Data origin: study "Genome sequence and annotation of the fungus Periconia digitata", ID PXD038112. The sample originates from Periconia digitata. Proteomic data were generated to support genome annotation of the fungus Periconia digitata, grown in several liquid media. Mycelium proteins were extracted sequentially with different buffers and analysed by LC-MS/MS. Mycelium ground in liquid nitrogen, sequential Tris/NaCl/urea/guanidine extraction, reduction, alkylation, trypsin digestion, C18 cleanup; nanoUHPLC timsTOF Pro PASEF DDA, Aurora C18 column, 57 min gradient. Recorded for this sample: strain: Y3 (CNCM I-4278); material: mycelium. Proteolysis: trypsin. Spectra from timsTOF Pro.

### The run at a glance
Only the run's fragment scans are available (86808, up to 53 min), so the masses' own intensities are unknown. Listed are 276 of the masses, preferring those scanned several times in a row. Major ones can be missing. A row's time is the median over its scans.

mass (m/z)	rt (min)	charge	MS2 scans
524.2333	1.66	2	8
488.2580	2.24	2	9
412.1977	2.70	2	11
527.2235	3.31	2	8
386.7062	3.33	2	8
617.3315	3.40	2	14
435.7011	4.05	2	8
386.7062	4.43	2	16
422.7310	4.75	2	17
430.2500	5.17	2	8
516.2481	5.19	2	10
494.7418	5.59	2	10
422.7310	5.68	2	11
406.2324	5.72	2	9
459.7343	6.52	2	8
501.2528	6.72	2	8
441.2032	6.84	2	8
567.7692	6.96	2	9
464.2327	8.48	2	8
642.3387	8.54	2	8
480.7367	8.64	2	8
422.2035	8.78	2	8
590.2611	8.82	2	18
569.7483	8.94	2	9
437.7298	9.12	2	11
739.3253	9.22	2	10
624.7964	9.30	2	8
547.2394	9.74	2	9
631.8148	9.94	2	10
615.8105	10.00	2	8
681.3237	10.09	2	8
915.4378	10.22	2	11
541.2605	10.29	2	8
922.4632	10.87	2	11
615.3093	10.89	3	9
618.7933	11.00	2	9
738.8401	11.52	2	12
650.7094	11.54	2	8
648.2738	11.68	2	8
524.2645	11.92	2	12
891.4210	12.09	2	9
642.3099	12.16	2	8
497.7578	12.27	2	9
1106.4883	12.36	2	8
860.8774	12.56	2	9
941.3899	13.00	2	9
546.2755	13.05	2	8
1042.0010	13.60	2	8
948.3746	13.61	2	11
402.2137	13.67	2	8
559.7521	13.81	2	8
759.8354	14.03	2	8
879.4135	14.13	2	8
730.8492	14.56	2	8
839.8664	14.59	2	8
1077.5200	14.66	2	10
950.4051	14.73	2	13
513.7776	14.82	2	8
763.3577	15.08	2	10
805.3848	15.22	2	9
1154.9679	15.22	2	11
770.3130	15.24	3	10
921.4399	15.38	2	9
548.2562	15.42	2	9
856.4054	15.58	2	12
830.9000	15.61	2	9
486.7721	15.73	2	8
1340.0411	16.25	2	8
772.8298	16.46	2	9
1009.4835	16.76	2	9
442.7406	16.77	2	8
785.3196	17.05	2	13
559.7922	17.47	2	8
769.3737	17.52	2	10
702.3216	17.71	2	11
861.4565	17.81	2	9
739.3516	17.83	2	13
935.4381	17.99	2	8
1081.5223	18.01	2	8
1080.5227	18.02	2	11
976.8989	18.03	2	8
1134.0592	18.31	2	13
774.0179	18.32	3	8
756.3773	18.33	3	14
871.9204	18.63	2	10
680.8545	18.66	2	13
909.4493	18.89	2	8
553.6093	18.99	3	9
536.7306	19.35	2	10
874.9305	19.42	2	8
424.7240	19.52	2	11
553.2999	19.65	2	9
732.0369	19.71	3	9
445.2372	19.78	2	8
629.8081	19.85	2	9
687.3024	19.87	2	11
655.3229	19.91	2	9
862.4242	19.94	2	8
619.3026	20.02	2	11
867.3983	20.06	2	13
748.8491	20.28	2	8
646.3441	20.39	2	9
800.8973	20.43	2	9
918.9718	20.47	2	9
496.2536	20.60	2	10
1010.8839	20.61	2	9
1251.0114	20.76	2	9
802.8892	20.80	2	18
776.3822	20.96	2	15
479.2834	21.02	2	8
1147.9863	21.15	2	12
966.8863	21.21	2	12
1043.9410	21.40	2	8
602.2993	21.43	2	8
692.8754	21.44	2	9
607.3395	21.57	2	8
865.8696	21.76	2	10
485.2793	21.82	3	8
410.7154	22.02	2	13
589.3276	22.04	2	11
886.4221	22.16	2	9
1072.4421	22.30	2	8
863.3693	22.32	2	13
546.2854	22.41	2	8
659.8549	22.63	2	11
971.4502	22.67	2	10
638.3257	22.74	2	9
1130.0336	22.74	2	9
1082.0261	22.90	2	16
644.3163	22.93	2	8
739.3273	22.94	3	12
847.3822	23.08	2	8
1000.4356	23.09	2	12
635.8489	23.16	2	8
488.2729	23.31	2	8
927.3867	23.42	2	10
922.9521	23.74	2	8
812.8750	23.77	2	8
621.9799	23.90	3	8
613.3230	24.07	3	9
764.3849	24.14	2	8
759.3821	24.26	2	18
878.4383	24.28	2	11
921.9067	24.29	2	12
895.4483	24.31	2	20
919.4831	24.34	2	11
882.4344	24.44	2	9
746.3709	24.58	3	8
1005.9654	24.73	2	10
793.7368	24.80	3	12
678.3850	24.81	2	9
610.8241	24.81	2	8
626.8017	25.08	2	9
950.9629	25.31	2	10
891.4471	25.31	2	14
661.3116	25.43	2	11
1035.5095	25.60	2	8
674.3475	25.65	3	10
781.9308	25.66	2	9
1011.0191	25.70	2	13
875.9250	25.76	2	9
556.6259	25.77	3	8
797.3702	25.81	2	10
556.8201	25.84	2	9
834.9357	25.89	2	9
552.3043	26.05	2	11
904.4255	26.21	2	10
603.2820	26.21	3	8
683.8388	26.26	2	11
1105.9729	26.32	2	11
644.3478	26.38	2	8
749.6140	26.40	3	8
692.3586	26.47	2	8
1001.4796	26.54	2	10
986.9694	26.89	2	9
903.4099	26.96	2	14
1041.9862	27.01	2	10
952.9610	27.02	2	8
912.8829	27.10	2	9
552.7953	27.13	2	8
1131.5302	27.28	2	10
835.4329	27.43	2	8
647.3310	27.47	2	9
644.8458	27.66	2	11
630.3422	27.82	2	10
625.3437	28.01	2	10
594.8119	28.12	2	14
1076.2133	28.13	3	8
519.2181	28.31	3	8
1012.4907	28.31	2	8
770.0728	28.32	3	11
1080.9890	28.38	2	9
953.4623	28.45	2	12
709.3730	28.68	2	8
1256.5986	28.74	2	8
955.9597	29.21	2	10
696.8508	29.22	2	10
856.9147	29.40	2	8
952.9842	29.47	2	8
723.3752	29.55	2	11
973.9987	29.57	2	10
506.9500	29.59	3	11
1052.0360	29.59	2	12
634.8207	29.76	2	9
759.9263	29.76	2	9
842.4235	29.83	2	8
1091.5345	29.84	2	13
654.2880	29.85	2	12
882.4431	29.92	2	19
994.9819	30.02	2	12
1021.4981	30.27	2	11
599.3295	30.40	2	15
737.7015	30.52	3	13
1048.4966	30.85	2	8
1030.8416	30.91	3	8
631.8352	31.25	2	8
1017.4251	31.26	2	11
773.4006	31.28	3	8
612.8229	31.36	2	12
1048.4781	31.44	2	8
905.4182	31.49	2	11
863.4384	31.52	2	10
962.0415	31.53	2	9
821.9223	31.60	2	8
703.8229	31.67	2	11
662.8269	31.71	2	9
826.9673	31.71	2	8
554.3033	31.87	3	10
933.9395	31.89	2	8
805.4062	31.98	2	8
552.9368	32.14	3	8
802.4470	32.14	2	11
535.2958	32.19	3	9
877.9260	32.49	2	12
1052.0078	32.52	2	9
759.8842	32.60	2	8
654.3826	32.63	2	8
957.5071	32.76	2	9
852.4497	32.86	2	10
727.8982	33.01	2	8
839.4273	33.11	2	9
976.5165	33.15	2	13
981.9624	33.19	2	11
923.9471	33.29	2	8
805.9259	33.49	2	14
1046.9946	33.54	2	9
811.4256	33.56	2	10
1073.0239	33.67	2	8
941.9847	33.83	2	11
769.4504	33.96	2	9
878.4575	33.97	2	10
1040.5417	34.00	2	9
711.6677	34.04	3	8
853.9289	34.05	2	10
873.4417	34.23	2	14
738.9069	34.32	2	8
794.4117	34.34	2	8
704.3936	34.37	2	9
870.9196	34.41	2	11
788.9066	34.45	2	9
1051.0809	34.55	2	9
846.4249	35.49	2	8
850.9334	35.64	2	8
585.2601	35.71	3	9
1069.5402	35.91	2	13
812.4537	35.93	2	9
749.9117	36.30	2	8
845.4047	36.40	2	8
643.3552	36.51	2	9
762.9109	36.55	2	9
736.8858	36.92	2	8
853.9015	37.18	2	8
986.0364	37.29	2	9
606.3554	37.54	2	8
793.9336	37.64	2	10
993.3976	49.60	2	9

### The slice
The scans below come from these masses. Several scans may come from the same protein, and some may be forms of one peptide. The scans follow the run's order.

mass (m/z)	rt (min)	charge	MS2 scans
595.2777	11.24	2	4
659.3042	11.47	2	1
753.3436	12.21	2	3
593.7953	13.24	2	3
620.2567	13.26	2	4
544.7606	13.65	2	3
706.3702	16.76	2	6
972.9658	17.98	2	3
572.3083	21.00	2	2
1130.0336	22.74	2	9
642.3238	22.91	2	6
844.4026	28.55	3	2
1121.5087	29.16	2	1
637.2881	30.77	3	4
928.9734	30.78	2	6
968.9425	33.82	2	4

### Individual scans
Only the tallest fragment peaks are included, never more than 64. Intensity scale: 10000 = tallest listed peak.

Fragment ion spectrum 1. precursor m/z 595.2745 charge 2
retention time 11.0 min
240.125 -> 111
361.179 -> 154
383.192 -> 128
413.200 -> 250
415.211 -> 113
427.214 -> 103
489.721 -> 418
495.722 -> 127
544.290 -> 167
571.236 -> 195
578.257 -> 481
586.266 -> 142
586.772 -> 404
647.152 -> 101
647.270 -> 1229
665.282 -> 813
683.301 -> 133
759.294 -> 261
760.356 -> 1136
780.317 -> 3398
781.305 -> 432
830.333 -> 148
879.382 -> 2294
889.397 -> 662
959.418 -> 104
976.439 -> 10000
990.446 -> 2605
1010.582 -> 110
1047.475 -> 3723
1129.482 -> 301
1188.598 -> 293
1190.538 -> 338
Peak assignments:
mz,ion
578.257,y6
665.282,y7 +S
780.317,y8 +D
879.382,y9 +V
976.439,y10 +P
1047.475,y11 +A
647.270,y7-H2O
959.418,y10-NH3
586.266,prec-H2O^2+
586.772,prec-NH3^2+
383.192,int(APVD)
571.236,int(PVDSGD)
Proposed peptide: AAAPVDSGDGMAK
Posterior probability: 99%

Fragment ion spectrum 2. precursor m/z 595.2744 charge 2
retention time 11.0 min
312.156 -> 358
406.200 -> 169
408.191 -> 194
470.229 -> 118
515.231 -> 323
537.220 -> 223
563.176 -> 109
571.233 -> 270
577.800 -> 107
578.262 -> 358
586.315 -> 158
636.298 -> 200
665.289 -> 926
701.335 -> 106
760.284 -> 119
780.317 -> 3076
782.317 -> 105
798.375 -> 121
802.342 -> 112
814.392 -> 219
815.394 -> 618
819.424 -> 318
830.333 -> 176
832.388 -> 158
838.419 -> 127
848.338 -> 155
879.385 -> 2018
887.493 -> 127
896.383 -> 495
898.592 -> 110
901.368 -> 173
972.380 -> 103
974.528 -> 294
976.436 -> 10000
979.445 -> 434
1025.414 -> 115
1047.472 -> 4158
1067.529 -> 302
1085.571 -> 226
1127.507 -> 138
The same precursor as scan 1 and at about the same time. Shared peaks include that scan's y6, y7, y8, y9, y10 and y11.
Peak assignments:
mz,ion
578.262,y6
665.289,y7 +S
780.317,y8 +D
879.385,y9 +V
976.436,y10 +P
1047.472,y11 +A
515.231,y11-H2O^2+
312.156,int(PVD)
571.233,int(PVDSGD)
Proposed peptide: AAAPVDSGDGMAK
Posterior probability: 99%

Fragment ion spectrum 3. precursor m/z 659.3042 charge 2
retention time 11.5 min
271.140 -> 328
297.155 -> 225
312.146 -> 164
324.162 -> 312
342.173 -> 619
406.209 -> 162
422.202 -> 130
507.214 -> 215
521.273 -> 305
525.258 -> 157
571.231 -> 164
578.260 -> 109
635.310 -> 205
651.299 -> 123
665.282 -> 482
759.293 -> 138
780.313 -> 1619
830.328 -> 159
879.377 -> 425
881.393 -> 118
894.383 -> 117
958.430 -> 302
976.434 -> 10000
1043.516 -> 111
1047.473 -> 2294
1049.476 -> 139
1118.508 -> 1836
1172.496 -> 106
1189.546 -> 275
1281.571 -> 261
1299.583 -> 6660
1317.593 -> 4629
Relative to scan 1, the neutral mass is about 128.06 Da heavier. Shared peaks include scan 1's y6, y7, y8, y9, y10 and y11.
Peak assignments:
mz,ion
406.209,y4
578.260,y6 +GD
665.282,y7 +S
780.313,y8 +D
879.377,y9 +V
976.434,y10 +P
1047.473,y11 +A
1118.508,y12 +A
1189.546,y13 +A
271.140,b3 +QAA
342.173,b4 +A
958.430,y10-H2O
324.162,b4-H2O
422.202,b5-NH3
521.273,b6-NH3
635.310,b7-H2O
894.383,b10-H2O
1317.593,prec
571.231,int(PVDSGD)
Proposed peptide: QAAAPVDSGDGMAK
Posterior probability: 99%

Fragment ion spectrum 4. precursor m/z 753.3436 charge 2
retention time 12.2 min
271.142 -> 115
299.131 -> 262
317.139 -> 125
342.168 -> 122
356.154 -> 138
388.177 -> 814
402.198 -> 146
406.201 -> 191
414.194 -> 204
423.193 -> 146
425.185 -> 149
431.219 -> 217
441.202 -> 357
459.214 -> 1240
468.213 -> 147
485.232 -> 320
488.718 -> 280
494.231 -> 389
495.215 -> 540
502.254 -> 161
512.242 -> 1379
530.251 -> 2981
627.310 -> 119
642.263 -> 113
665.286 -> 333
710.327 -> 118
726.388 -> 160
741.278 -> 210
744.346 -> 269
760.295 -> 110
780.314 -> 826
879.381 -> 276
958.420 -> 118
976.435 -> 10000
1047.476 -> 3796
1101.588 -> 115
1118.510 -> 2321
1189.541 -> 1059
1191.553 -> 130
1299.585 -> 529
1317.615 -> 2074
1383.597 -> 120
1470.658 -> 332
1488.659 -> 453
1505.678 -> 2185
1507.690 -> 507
Against scan 3, the neutral mass is about 188.08 Da heavier. Recurring here: scan 3's y4, y7, y8, y9, y10, y11, y12 and y13. Moved by the same mass: that scan's b3 to 459.214 (b5 here), b4 to 530.251 (b6 here).
Peak assignments:
mz,ion
406.201,y4
665.286,y7 +SGD
780.314,y8 +D
879.381,y9 +V
976.435,y10 +P
488.718,y10^2+
1047.476,y11 +A
1118.510,y12 +A
1189.541,y13 +A
1317.615,y14 +Q
317.139,b3 +STQ
388.177,b4 +A
459.214,b5 +A
530.251,b6 +A
627.310,b7 +P
726.388,b8 +V
958.420,y10-H2O
1299.585,y14-H2O
299.131,b3-H2O
441.202,b5-H2O
512.242,b6-H2O
431.219,a5
744.346,prec-H2O^2+
1505.678,prec
Proposed peptide: STQAAAPVDSGDGMAK
Posterior probability: 99%

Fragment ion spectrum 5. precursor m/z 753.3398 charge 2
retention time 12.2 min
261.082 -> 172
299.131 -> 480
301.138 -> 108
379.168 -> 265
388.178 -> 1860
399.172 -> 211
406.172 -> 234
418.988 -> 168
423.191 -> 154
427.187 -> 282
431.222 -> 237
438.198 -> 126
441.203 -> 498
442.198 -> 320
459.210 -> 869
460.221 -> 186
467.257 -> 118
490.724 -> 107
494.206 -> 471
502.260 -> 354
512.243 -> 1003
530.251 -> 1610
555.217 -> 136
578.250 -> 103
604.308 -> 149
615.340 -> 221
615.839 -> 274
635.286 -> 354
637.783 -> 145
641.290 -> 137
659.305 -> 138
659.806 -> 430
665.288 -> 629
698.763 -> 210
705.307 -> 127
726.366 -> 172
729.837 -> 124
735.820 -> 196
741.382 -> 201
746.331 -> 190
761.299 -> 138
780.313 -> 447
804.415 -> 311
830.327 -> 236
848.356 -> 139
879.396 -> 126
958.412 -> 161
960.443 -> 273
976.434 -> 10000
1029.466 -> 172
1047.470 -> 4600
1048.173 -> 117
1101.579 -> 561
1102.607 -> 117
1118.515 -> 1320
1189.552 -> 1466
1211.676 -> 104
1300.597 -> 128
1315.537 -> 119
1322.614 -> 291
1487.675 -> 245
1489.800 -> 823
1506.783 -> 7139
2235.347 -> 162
The same precursor as scan 4 and at about the same time. The peaks in common include that scan's b6, y7, y8, y9, y10, y11, y12 and y13.
Peak assignments:
mz,ion
578.250,y6
665.288,y7 +S
780.313,y8 +D
879.396,y9 +V
976.434,y10 +P
1047.470,y11 +A
1118.515,y12 +A
1189.552,y13 +A
659.305,y14^2+ +Q
388.178,b4
459.210,b5 +A
530.251,b6 +A
726.366,b8 +PV
958.412,y10-H2O
1029.466,y11-H2O
1300.597,y14-NH3
299.131,b3-H2O
441.203,b5-H2O
442.198,b5-NH3
512.243,b6-H2O
431.222,a5
502.260,a6
Proposed peptide: STQAAAPVDSGDGMAK
Posterior probability: 99%

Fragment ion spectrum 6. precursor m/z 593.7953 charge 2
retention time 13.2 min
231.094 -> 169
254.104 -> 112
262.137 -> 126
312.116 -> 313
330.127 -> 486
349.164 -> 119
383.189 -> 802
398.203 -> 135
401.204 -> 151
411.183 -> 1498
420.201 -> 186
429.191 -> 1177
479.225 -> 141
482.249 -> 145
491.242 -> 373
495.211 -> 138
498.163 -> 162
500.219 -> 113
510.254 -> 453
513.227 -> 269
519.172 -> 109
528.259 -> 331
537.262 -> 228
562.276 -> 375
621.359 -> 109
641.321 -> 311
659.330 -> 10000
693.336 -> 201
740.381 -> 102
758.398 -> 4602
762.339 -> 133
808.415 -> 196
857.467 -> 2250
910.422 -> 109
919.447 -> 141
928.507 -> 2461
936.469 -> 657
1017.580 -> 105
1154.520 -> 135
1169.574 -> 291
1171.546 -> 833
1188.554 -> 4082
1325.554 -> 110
Peak assignments:
mz,ion
262.137,y2 +DK
349.164,y3 +S
420.201,y4 +A
491.242,y5 +A
562.276,y6 +A
659.330,y7 +P
758.398,y8 +V
857.467,y9 +V
928.507,y10 +A
330.127,b3 +EEA
429.191,b4 +V
528.259,b5 +V
641.321,y7-H2O
740.381,y8-H2O
312.116,b3-H2O
411.183,b4-H2O
510.254,b5-H2O
231.094,a2
398.203,int(PAAAS)
513.227,int(PAAASD)
Proposed peptide: EEAVVPAAASDK
Posterior probability: 99%

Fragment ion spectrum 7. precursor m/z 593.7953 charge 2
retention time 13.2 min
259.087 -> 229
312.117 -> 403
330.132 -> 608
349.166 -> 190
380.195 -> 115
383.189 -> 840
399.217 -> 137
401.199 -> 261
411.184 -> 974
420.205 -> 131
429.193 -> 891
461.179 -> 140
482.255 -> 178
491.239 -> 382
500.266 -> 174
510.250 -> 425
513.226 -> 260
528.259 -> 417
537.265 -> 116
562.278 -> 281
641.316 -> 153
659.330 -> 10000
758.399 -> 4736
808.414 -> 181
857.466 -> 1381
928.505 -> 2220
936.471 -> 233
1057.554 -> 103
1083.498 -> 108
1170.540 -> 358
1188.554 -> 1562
Same precursor as scan 6 and at about the same time. Shared peaks include scan 6's y3, y4, y5, y6, y7, y8, y9 and y10.
Peak assignments:
mz,ion
349.166,y3 +SDK
420.205,y4 +A
491.239,y5 +A
562.278,y6 +A
659.330,y7 +P
758.399,y8 +V
857.466,y9 +V
928.505,y10 +A
1057.554,y11 +E
259.087,b2 +EE
330.132,b3 +A
429.193,b4 +V
528.259,b5 +V
641.316,y7-H2O
312.117,b3-H2O
411.184,b4-H2O
510.250,b5-H2O
401.199,a4
500.266,a5
399.217,int(EAVV)
513.226,int(PAAASD)
Proposed peptide: EEAVVPAAASDK
Posterior probability: 99%

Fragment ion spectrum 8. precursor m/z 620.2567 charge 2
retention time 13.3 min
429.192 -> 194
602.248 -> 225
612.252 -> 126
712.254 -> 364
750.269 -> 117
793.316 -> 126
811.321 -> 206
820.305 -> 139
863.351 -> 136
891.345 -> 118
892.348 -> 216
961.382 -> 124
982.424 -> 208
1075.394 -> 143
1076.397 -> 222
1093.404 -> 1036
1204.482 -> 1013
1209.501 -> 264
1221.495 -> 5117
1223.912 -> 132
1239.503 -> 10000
Peak assignments: nothing assigned
Proposed peptide: unassigned

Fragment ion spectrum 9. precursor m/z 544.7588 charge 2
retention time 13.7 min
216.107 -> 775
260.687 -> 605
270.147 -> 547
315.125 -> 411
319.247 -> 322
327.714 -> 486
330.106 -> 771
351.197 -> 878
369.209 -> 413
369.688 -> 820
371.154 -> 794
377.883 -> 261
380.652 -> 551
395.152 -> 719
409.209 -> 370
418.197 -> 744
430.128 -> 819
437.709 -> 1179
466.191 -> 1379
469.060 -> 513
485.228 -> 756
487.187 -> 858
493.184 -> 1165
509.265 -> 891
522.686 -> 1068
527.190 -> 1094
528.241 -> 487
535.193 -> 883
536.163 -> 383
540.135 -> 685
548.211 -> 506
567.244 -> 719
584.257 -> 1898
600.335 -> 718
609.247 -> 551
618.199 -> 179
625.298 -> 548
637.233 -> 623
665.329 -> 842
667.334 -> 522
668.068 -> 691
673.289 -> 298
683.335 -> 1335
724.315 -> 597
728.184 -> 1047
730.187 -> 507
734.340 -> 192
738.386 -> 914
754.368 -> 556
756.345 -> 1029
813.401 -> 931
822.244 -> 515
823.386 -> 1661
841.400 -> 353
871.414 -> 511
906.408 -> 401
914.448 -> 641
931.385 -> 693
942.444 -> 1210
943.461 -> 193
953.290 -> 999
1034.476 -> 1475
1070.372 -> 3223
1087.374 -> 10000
Peak assignments:
mz,ion
315.125,b3 +QAD
584.257,b6 +PAT
683.335,b7 +V
754.368,b8 +A
841.400,b9 +S
942.444,b10 +T
871.414,y9-H2O
395.152,b4-NH3
466.191,b5-NH3
567.244,b6-NH3
665.329,b7-H2O
823.386,b9-H2O
813.401,a9
914.448,a10
Proposed peptide: QADPATVASTQ
Posterior probability: 99%

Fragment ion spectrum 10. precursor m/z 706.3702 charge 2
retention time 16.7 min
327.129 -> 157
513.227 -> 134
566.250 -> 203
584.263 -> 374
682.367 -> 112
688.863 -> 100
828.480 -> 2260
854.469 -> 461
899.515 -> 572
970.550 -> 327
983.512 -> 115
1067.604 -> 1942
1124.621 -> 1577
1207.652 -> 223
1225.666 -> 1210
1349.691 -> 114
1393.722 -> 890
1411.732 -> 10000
Peak assignments:
mz,ion
828.480,y7
899.515,y8 +A
970.550,y9 +A
1067.604,y10 +P
1124.621,y11 +G
1225.666,y12 +T
513.227,b6
584.263,b7 +A
1207.652,y12-H2O
327.129,b4-H2O
566.250,b7-H2O
1411.732,prec
Proposed peptide: DATGPAAPVDELKK
Posterior probability: 90%

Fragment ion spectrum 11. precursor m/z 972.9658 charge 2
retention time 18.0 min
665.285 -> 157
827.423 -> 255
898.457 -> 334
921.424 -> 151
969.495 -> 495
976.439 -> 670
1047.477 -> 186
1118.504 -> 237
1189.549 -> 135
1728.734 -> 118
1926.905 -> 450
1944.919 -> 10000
Compared with scan 4, the neutral mass is about 439.24 Da heavier. Recurring here: scan 4's y7, y10, y11, y12 and y13. Shifted by that mass: that scan's b4 to 827.423 (b9 here), b5 to 898.457 (b10 here), b6 to 969.495 (b11 here).
Peak assignments:
mz,ion
665.285,y7
976.439,y10 +PVD
1047.477,y11 +A
1118.504,y12 +A
1189.549,y13 +A
827.423,b9
898.457,b10 +A
969.495,b11 +A
1944.919,prec
Proposed peptide: PATVASTQAAAPVDSGDGMAK
Posterior probability: 90%

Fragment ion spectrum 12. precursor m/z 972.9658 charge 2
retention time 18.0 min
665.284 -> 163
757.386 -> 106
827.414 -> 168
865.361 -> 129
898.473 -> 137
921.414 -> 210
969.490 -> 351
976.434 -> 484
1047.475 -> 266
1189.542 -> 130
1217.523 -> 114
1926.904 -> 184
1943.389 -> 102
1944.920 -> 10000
Same precursor as scan 11 and at about the same time. Shared peaks include that scan's b9, b10, b11, y7, y10, y11 and y13.
Peak assignments:
mz,ion
665.284,y7
976.434,y10 +PVD
1047.475,y11 +A
1189.542,y13 +AA
827.414,b9
898.473,b10 +A
969.490,b11 +A
1944.920,prec
Proposed peptide: PATVASTQAAAPVDSGDGMAK
Posterior probability: 90%

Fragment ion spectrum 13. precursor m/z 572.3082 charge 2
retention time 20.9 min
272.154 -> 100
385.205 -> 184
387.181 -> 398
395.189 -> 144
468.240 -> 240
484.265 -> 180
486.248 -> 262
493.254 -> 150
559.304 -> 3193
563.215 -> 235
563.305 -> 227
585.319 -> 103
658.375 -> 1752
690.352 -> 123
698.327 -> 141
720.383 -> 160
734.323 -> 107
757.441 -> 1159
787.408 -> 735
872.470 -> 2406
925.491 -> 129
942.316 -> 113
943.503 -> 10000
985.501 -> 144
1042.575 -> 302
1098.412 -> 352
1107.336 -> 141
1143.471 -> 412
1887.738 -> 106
Peak assignments:
mz,ion
559.304,y5
658.375,y6 +V
757.441,y7 +V
872.470,y8 +D
943.503,y9 +A
1042.575,y10 +V
272.154,b3 +TVA
387.181,b4 +D
486.248,b5 +V
585.319,b6 +V
925.491,y9-H2O
468.240,b5-H2O
563.305,prec-H2O^2+
385.205,int(VADV)
Proposed peptide: TVADVVPESVK
Posterior probability: 99%

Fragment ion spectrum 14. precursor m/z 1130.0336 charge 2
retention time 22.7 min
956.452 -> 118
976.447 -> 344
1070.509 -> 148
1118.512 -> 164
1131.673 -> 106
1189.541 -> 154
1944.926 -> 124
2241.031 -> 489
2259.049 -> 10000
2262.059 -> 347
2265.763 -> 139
Compared with scan 11, this peptide measures about 314.14 Da heavier. The peaks in common include scan 11's y10, y12 and y13.
Peak assignments:
mz,ion
976.447,y10
1118.512,y12 +AA
1189.541,y13 +A
1944.926,y21
1070.509,b11
2259.049,prec
Proposed peptide: QADPATVASTQAAAPVDSGDGMAK
Posterior probability: 60%

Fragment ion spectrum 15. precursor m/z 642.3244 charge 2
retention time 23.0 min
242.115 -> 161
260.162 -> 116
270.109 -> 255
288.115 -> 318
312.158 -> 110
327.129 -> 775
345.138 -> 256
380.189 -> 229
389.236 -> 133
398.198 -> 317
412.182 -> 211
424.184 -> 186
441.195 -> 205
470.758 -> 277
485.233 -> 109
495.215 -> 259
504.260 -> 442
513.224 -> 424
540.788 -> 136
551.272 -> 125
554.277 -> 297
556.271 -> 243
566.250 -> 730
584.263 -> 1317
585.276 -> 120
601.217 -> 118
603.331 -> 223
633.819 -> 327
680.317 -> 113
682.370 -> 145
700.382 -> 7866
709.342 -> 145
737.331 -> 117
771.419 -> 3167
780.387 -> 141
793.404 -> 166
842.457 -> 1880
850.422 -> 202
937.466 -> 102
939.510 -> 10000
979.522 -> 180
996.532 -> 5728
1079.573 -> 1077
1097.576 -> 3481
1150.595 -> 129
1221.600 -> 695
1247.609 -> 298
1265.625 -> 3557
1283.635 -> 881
Compared with scan 10, this peptide measures about 128.09 Da lighter. Shared peaks include that scan's b6 and b7. Shifted by that mass: that scan's y7 to 700.382 (y6 here), y8 to 771.419 (y7 here), y9 to 842.457 (y8 here), y10 to 939.510 (y9 here), y11 to 996.532 (y10 here).
Peak assignments:
mz,ion
389.236,y3 +ELK
504.260,y4 +D
603.331,y5 +V
700.382,y6 +P
771.419,y7 +A
842.457,y8 +A
939.510,y9 +P
996.532,y10 +G
1097.576,y11 +T
288.115,b3 +DAT
345.138,b4 +G
513.224,b6 +PA
584.263,b7 +A
780.387,b9 +PV
682.370,y6-H2O
1079.573,y11-H2O
1150.595,y12-H2O
270.109,b3-H2O
327.129,b4-H2O
424.184,b5-H2O
495.215,b6-H2O
566.250,b7-H2O
485.233,a6
556.271,a7
1283.635,prec
441.195,int(PVDE)
554.277,int(PVDEL)
Proposed peptide: DATGPAAPVDELK
Posterior probability: 99%

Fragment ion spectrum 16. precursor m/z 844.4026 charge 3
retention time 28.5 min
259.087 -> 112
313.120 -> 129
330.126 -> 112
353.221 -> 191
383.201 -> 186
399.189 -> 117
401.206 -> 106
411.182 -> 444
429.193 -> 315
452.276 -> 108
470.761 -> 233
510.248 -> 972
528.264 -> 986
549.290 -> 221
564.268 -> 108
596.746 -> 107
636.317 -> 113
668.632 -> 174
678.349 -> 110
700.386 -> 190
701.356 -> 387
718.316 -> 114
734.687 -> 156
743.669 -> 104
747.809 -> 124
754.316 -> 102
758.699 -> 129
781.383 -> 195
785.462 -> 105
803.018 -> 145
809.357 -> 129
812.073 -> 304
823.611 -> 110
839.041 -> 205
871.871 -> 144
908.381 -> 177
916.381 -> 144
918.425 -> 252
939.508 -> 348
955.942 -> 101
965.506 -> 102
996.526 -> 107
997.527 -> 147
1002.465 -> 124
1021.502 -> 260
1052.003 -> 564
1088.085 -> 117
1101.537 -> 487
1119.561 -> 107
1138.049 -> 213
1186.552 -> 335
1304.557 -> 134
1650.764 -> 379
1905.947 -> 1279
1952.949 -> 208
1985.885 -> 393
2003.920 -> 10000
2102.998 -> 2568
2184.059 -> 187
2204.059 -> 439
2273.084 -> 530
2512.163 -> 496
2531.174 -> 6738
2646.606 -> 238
Peak assignments:
mz,ion
700.386,y6
939.508,y9 +PAA
996.526,y10 +G
549.290,y11^2+ +T
918.425,y18^2+
2003.920,y20 +PA
1002.465,y20^2+
2102.998,y21 +V
1052.003,y21^2+
1101.537,y22^2+ +V
734.687,y22^3+
2273.084,y23 +A
259.087,b2 +EE
330.126,b3 +A
429.193,b4 +V
528.264,b5 +V
1905.947,y20-H3PO4
1985.885,y20-H2O
2184.059,y22-H2O
1088.085,y23-H3PO4^2+
411.182,b4-H2O
510.248,b5-H2O
678.349,b7-H2O
871.871,b18-H2O^2+
955.942,b20-H2O^2+
2531.174,prec
Proposed peptide: EEAVVPAAAS[Phospho]DKDATGPAAPVDELK
Posterior probability: 45%
Could also be: EEAVVPAAASDKDAT[Phospho]GPAAPVDELK 35%
Too few site-determining ions to place the modification firmly.

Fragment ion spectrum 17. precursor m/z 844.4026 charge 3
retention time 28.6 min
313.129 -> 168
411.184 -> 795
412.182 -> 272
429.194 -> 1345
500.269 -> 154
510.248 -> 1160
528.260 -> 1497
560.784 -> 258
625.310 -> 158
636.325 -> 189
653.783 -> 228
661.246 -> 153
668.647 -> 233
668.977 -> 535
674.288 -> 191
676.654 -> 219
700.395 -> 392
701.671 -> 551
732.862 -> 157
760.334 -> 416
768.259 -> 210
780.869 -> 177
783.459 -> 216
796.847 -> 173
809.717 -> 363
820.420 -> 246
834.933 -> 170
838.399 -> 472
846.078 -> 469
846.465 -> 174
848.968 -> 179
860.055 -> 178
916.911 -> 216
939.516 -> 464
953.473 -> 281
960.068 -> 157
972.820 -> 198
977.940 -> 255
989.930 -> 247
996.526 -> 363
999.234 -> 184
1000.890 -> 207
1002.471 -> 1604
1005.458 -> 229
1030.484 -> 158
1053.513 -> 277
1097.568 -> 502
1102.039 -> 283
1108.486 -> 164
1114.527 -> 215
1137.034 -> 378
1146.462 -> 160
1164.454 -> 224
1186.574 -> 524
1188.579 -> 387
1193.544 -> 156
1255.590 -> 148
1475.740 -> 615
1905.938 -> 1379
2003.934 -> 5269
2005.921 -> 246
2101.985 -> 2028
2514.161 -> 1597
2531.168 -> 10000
Against scan 15, this peptide measures about 1247.55 Da heavier. The peaks in common include that scan's y6, y9, y10 and y11.
Peak assignments:
mz,ion
700.395,y6
939.516,y9 +PAA
996.526,y10 +G
1097.568,y11 +T
2003.934,y20
1002.471,y20^2+
1137.034,y23^2+ +AVV
429.194,b4
528.260,b5 +V
625.310,b6 +P
796.847,b16^2+
1905.938,y20-H3PO4
953.473,y20-H3PO4^2+
411.184,b4-H2O
510.248,b5-H2O
820.420,b9-H2O
1005.458,b21-H2O^2+
500.269,a5
838.399,prec-H2O^3+
2531.168,prec
Proposed peptide: EEAVVPAAAS[Phospho]DKDATGPAAPVDELK
Posterior probability: 70%
Could also be: EEAVVPAAASDKDAT[Phospho]GPAAPVDELK 5%
Too few site-determining ions to place the modification firmly.

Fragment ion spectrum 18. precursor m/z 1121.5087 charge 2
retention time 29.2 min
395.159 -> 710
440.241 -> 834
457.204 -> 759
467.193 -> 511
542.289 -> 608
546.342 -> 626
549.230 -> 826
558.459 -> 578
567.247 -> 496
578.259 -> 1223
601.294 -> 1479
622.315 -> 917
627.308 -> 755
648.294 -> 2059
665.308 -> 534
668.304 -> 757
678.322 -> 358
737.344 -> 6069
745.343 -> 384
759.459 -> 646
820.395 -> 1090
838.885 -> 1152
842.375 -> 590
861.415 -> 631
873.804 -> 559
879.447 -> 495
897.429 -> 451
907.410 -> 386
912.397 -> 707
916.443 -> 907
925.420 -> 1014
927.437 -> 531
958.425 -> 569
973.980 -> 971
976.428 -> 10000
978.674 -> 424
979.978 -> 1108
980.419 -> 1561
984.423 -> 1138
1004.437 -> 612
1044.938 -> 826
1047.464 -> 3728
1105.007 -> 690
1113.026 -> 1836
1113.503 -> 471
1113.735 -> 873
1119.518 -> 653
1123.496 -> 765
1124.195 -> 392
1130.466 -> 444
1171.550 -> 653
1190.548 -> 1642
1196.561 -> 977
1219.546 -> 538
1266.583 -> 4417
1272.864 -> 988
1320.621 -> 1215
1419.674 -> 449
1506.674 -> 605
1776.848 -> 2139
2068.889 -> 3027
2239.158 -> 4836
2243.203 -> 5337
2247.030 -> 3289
Compared with scan 11, the neutral mass is about 297.09 Da heavier. Shared peaks include that scan's y10 and y11. Shifted by that mass: that scan's b11 to 1266.583 (b14 here).
Peak assignments:
mz,ion
578.259,y6
976.428,y10
1047.464,y11 +A
1776.848,y19
395.159,b4
567.247,b6 +AT
737.344,b8 +VA
925.420,b10 +ST
1266.583,b14
958.425,y10-H2O
1171.550,y13-H2O
549.230,b6-H2O
648.294,b7-H2O
907.410,b10-H2O
897.429,a10
1113.026,prec-NH3^2+
Proposed peptide: [Gln->pyro-Glu]-QADPATVASTQAAAPVDSGDGMAK
Posterior probability: 90%

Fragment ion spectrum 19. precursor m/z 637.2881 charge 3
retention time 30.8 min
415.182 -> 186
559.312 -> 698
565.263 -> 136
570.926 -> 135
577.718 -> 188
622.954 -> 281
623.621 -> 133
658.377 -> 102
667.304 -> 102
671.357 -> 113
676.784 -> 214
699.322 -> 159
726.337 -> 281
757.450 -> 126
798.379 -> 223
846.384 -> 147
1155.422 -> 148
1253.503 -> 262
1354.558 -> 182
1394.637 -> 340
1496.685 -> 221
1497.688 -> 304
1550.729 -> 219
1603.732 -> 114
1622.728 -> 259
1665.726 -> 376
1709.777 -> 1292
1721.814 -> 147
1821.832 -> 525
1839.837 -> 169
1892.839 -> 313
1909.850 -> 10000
Peak assignments:
mz,ion
559.312,y5
658.377,y6 +V
757.450,y7 +V
1394.637,y13
1709.777,y16 +DVT
415.182,b4
846.384,y16-H2O^2+
1909.850,prec
Proposed peptide: AEDVTPTTVADVVPESVK with an iron(III) ion in place of three protons (+52.911 Da) (unlocalised)
Posterior probability: 40%

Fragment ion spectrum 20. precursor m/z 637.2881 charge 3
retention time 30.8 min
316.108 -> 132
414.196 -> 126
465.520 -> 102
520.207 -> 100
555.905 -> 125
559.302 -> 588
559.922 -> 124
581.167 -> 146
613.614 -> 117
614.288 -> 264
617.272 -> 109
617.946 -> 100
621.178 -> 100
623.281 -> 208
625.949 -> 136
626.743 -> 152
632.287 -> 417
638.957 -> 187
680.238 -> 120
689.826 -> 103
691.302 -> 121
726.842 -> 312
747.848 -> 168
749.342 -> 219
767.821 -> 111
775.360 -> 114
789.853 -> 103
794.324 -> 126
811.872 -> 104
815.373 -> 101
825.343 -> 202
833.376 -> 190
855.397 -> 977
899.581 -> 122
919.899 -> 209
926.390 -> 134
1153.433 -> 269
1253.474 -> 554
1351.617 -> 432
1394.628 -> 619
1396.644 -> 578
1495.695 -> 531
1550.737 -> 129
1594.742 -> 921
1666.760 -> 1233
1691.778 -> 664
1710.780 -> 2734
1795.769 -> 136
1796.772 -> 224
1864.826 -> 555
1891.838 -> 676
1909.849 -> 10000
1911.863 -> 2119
Peak assignments:
mz,ion
559.302,y5
1394.628,y13
1495.695,y14 +T
1594.742,y15 +V
855.397,y16^2+ +D
919.899,y17^2+ +E
316.108,b3 +AED
815.373,b8
1153.433,b11 +VAD[Cation:Fe]
1691.778,y16-H2O
1909.849,prec
Proposed peptide: AEDVTPTTVADVVPESVK + an iron(III) ion in place of three protons (+52.911 Da) (site open)
Posterior probability: 40%

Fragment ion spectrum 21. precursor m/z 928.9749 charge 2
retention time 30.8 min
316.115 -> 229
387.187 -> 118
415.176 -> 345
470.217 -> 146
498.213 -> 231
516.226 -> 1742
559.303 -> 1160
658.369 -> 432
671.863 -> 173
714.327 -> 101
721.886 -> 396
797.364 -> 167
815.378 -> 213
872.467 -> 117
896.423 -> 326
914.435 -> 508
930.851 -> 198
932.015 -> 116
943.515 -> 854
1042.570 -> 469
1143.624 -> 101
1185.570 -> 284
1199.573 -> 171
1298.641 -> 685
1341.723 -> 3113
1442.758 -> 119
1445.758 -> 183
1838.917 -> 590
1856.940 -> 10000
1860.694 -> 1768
Relative to scan 13, this peptide measures about 713.33 Da heavier. Shared peaks include that scan's y5, y6, y8, y9 and y10. Moved by the same mass: that scan's b5 to 1199.573 (b12 here), b6 to 1298.641 (b13 here).
Peak assignments:
mz,ion
559.303,y5
658.369,y6 +V
872.467,y8 +DV
943.515,y9 +A
1042.570,y10 +V
1143.624,y11 +T
1341.723,y13 +PT
1442.758,y14 +T
721.886,y14^2+
316.115,b3 +AED
415.176,b4 +V
516.226,b5 +T
714.327,b7 +PT
815.378,b8 +T
914.435,b9 +V
1199.573,b12 +ADV
1298.641,b13 +V
498.213,b5-H2O
797.364,b8-H2O
896.423,b9-H2O
387.187,a4
1856.940,prec
Proposed peptide: AEDVTPTTVADVVPESVK
Posterior probability: 99%

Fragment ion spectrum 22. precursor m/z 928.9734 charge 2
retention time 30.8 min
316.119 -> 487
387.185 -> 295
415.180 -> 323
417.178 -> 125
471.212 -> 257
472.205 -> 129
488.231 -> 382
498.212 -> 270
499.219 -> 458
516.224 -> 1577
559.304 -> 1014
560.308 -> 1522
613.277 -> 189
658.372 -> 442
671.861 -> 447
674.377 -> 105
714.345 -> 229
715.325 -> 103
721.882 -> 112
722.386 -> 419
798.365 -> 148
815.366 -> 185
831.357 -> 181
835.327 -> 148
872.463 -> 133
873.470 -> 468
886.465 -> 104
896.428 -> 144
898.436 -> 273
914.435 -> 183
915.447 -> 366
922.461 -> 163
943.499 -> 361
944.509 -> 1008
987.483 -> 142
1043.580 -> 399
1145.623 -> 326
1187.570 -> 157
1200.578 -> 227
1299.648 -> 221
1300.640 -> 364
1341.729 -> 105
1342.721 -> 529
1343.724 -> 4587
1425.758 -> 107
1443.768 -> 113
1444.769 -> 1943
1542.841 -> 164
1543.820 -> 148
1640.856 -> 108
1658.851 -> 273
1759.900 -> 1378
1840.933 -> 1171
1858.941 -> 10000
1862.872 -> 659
The same precursor as scan 21 and at about the same time. Shared peaks include that scan's b8, b9, y5, y6, y8, y9, y13 and y14^2+.
Peak assignments:
mz,ion
559.304,y5
658.372,y6 +V
872.463,y8 +DV
943.499,y9 +A
1341.729,y13
721.882,y14^2+ +T
415.180,b4
516.224,b5 +T
613.277,b6 +P
815.366,b8 +TT
914.435,b9 +V
498.212,b5-H2O
896.428,b9-H2O
387.185,a4
488.231,a5
Proposed peptide: AEDVTPTTVADVVPESVK
Posterior probability: 99%

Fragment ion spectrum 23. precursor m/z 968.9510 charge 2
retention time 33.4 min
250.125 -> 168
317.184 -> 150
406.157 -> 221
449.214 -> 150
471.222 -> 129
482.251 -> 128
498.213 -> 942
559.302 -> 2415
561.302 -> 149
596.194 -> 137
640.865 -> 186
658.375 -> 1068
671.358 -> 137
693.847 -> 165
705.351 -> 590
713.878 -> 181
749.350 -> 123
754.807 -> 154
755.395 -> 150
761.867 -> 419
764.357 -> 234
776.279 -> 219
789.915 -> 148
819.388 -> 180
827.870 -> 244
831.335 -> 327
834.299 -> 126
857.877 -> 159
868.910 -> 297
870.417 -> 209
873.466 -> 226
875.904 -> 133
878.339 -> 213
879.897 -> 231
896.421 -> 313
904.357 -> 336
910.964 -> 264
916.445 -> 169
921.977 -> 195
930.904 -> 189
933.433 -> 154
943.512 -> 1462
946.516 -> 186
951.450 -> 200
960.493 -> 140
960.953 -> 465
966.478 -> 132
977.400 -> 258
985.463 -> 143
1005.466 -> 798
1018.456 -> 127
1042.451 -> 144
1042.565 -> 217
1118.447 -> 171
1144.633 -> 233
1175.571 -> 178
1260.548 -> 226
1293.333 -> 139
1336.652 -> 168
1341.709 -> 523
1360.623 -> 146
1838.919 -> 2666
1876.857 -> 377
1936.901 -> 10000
Relative to scan 21, this peptide measures about 79.95 Da heavier. Recurring here: that scan's y5, y6, y10 and y13. Moved by the same mass, divided by the ion's charge: scan 21's y14^2+ to 761.867.
Peak assignments:
mz,ion
559.302,y5
658.375,y6 +V
1042.565,y10
1341.709,y13 +PTT
671.358,y13^2+
761.867,y14^2+ +T[Phospho]
868.910,y16^2+ +DV
933.433,y17^2+ +E
596.194,b5
498.213,b5-H3PO4
776.279,b7-H2O
896.421,b9-H3PO4
1936.901,prec
Proposed peptide: AEDVT[Phospho]PTTVADVVPESVK
Posterior probability: 90%

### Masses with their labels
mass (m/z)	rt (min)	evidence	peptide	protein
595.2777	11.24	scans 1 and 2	AAAPVDSGDGMAK	Phosphatidylinositol transfer protein SFH5 (A0A9W4UQR0)
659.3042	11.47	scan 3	QAAAPVDSGDGMAK	Phosphatidylinositol transfer protein SFH5 (A0A9W4UQR0)
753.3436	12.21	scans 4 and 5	STQAAAPVDSGDGMAK	Phosphatidylinositol transfer protein SFH5 (A0A9W4UQR0)
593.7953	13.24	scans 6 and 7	EEAVVPAAASDK	Phosphatidylinositol transfer protein SFH5 (A0A9W4UQR0)
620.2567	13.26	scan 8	unlabelled	-
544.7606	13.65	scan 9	QADPATVASTQ	Phosphatidylinositol transfer protein SFH5 (A0A9W4UQR0)
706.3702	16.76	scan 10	DATGPAAPVDELKK	Phosphatidylinositol transfer protein SFH5 (A0A9W4UQR0)
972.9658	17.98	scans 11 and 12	PATVASTQAAAPVDSGDGMAK	Phosphatidylinositol transfer protein SFH5 (A0A9W4UQR0)
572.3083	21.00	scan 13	TVADVVPESVK	Phosphatidylinositol transfer protein SFH5 (A0A9W4UQR0)
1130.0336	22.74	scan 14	QADPATVASTQAAAPVDSGDGMAK (uncertain)	Phosphatidylinositol transfer protein SFH5 (A0A9W4UQR0), if the peptide is right
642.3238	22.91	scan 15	DATGPAAPVDELK	Phosphatidylinositol transfer protein SFH5 (A0A9W4UQR0)
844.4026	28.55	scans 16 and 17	EEAVVPAAAS[Phospho]DKDATGPAAPVDELK (uncertain)	Phosphatidylinositol transfer protein SFH5 (A0A9W4UQR0), if the peptide is right
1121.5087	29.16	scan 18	[Gln->pyro-Glu]-QADPATVASTQAAAPVDSGDGMAK	Phosphatidylinositol transfer protein SFH5 (A0A9W4UQR0)
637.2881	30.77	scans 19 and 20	AEDVTPTTVADVVPESVK with an iron(III) ion in place of three protons (+52.911 Da); the site is not settled (only a guess)	Phosphatidylinositol transfer protein SFH5 (A0A9W4UQR0), if the peptide is right
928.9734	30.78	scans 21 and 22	AEDVTPTTVADVVPESVK	Phosphatidylinositol transfer protein SFH5 (A0A9W4UQR0)
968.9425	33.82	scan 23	AEDVT[Phospho]PTTVADVVPESVK	Phosphatidylinositol transfer protein SFH5 (A0A9W4UQR0)

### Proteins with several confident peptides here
- Scans 1, 2, 3, 4, 5, 6, 7, 9, 10, 11, 12, 13, 15, 18, 21, 22 and 23: 11 peptides of Phosphatidylinositol transfer protein SFH5 (PDIGIT_LOCUS13756, A0A9W4UQR0). These scans cover residues 5-72 of its 377 residues. Scans 14, 16, 17, 19 and 20 may belong here too.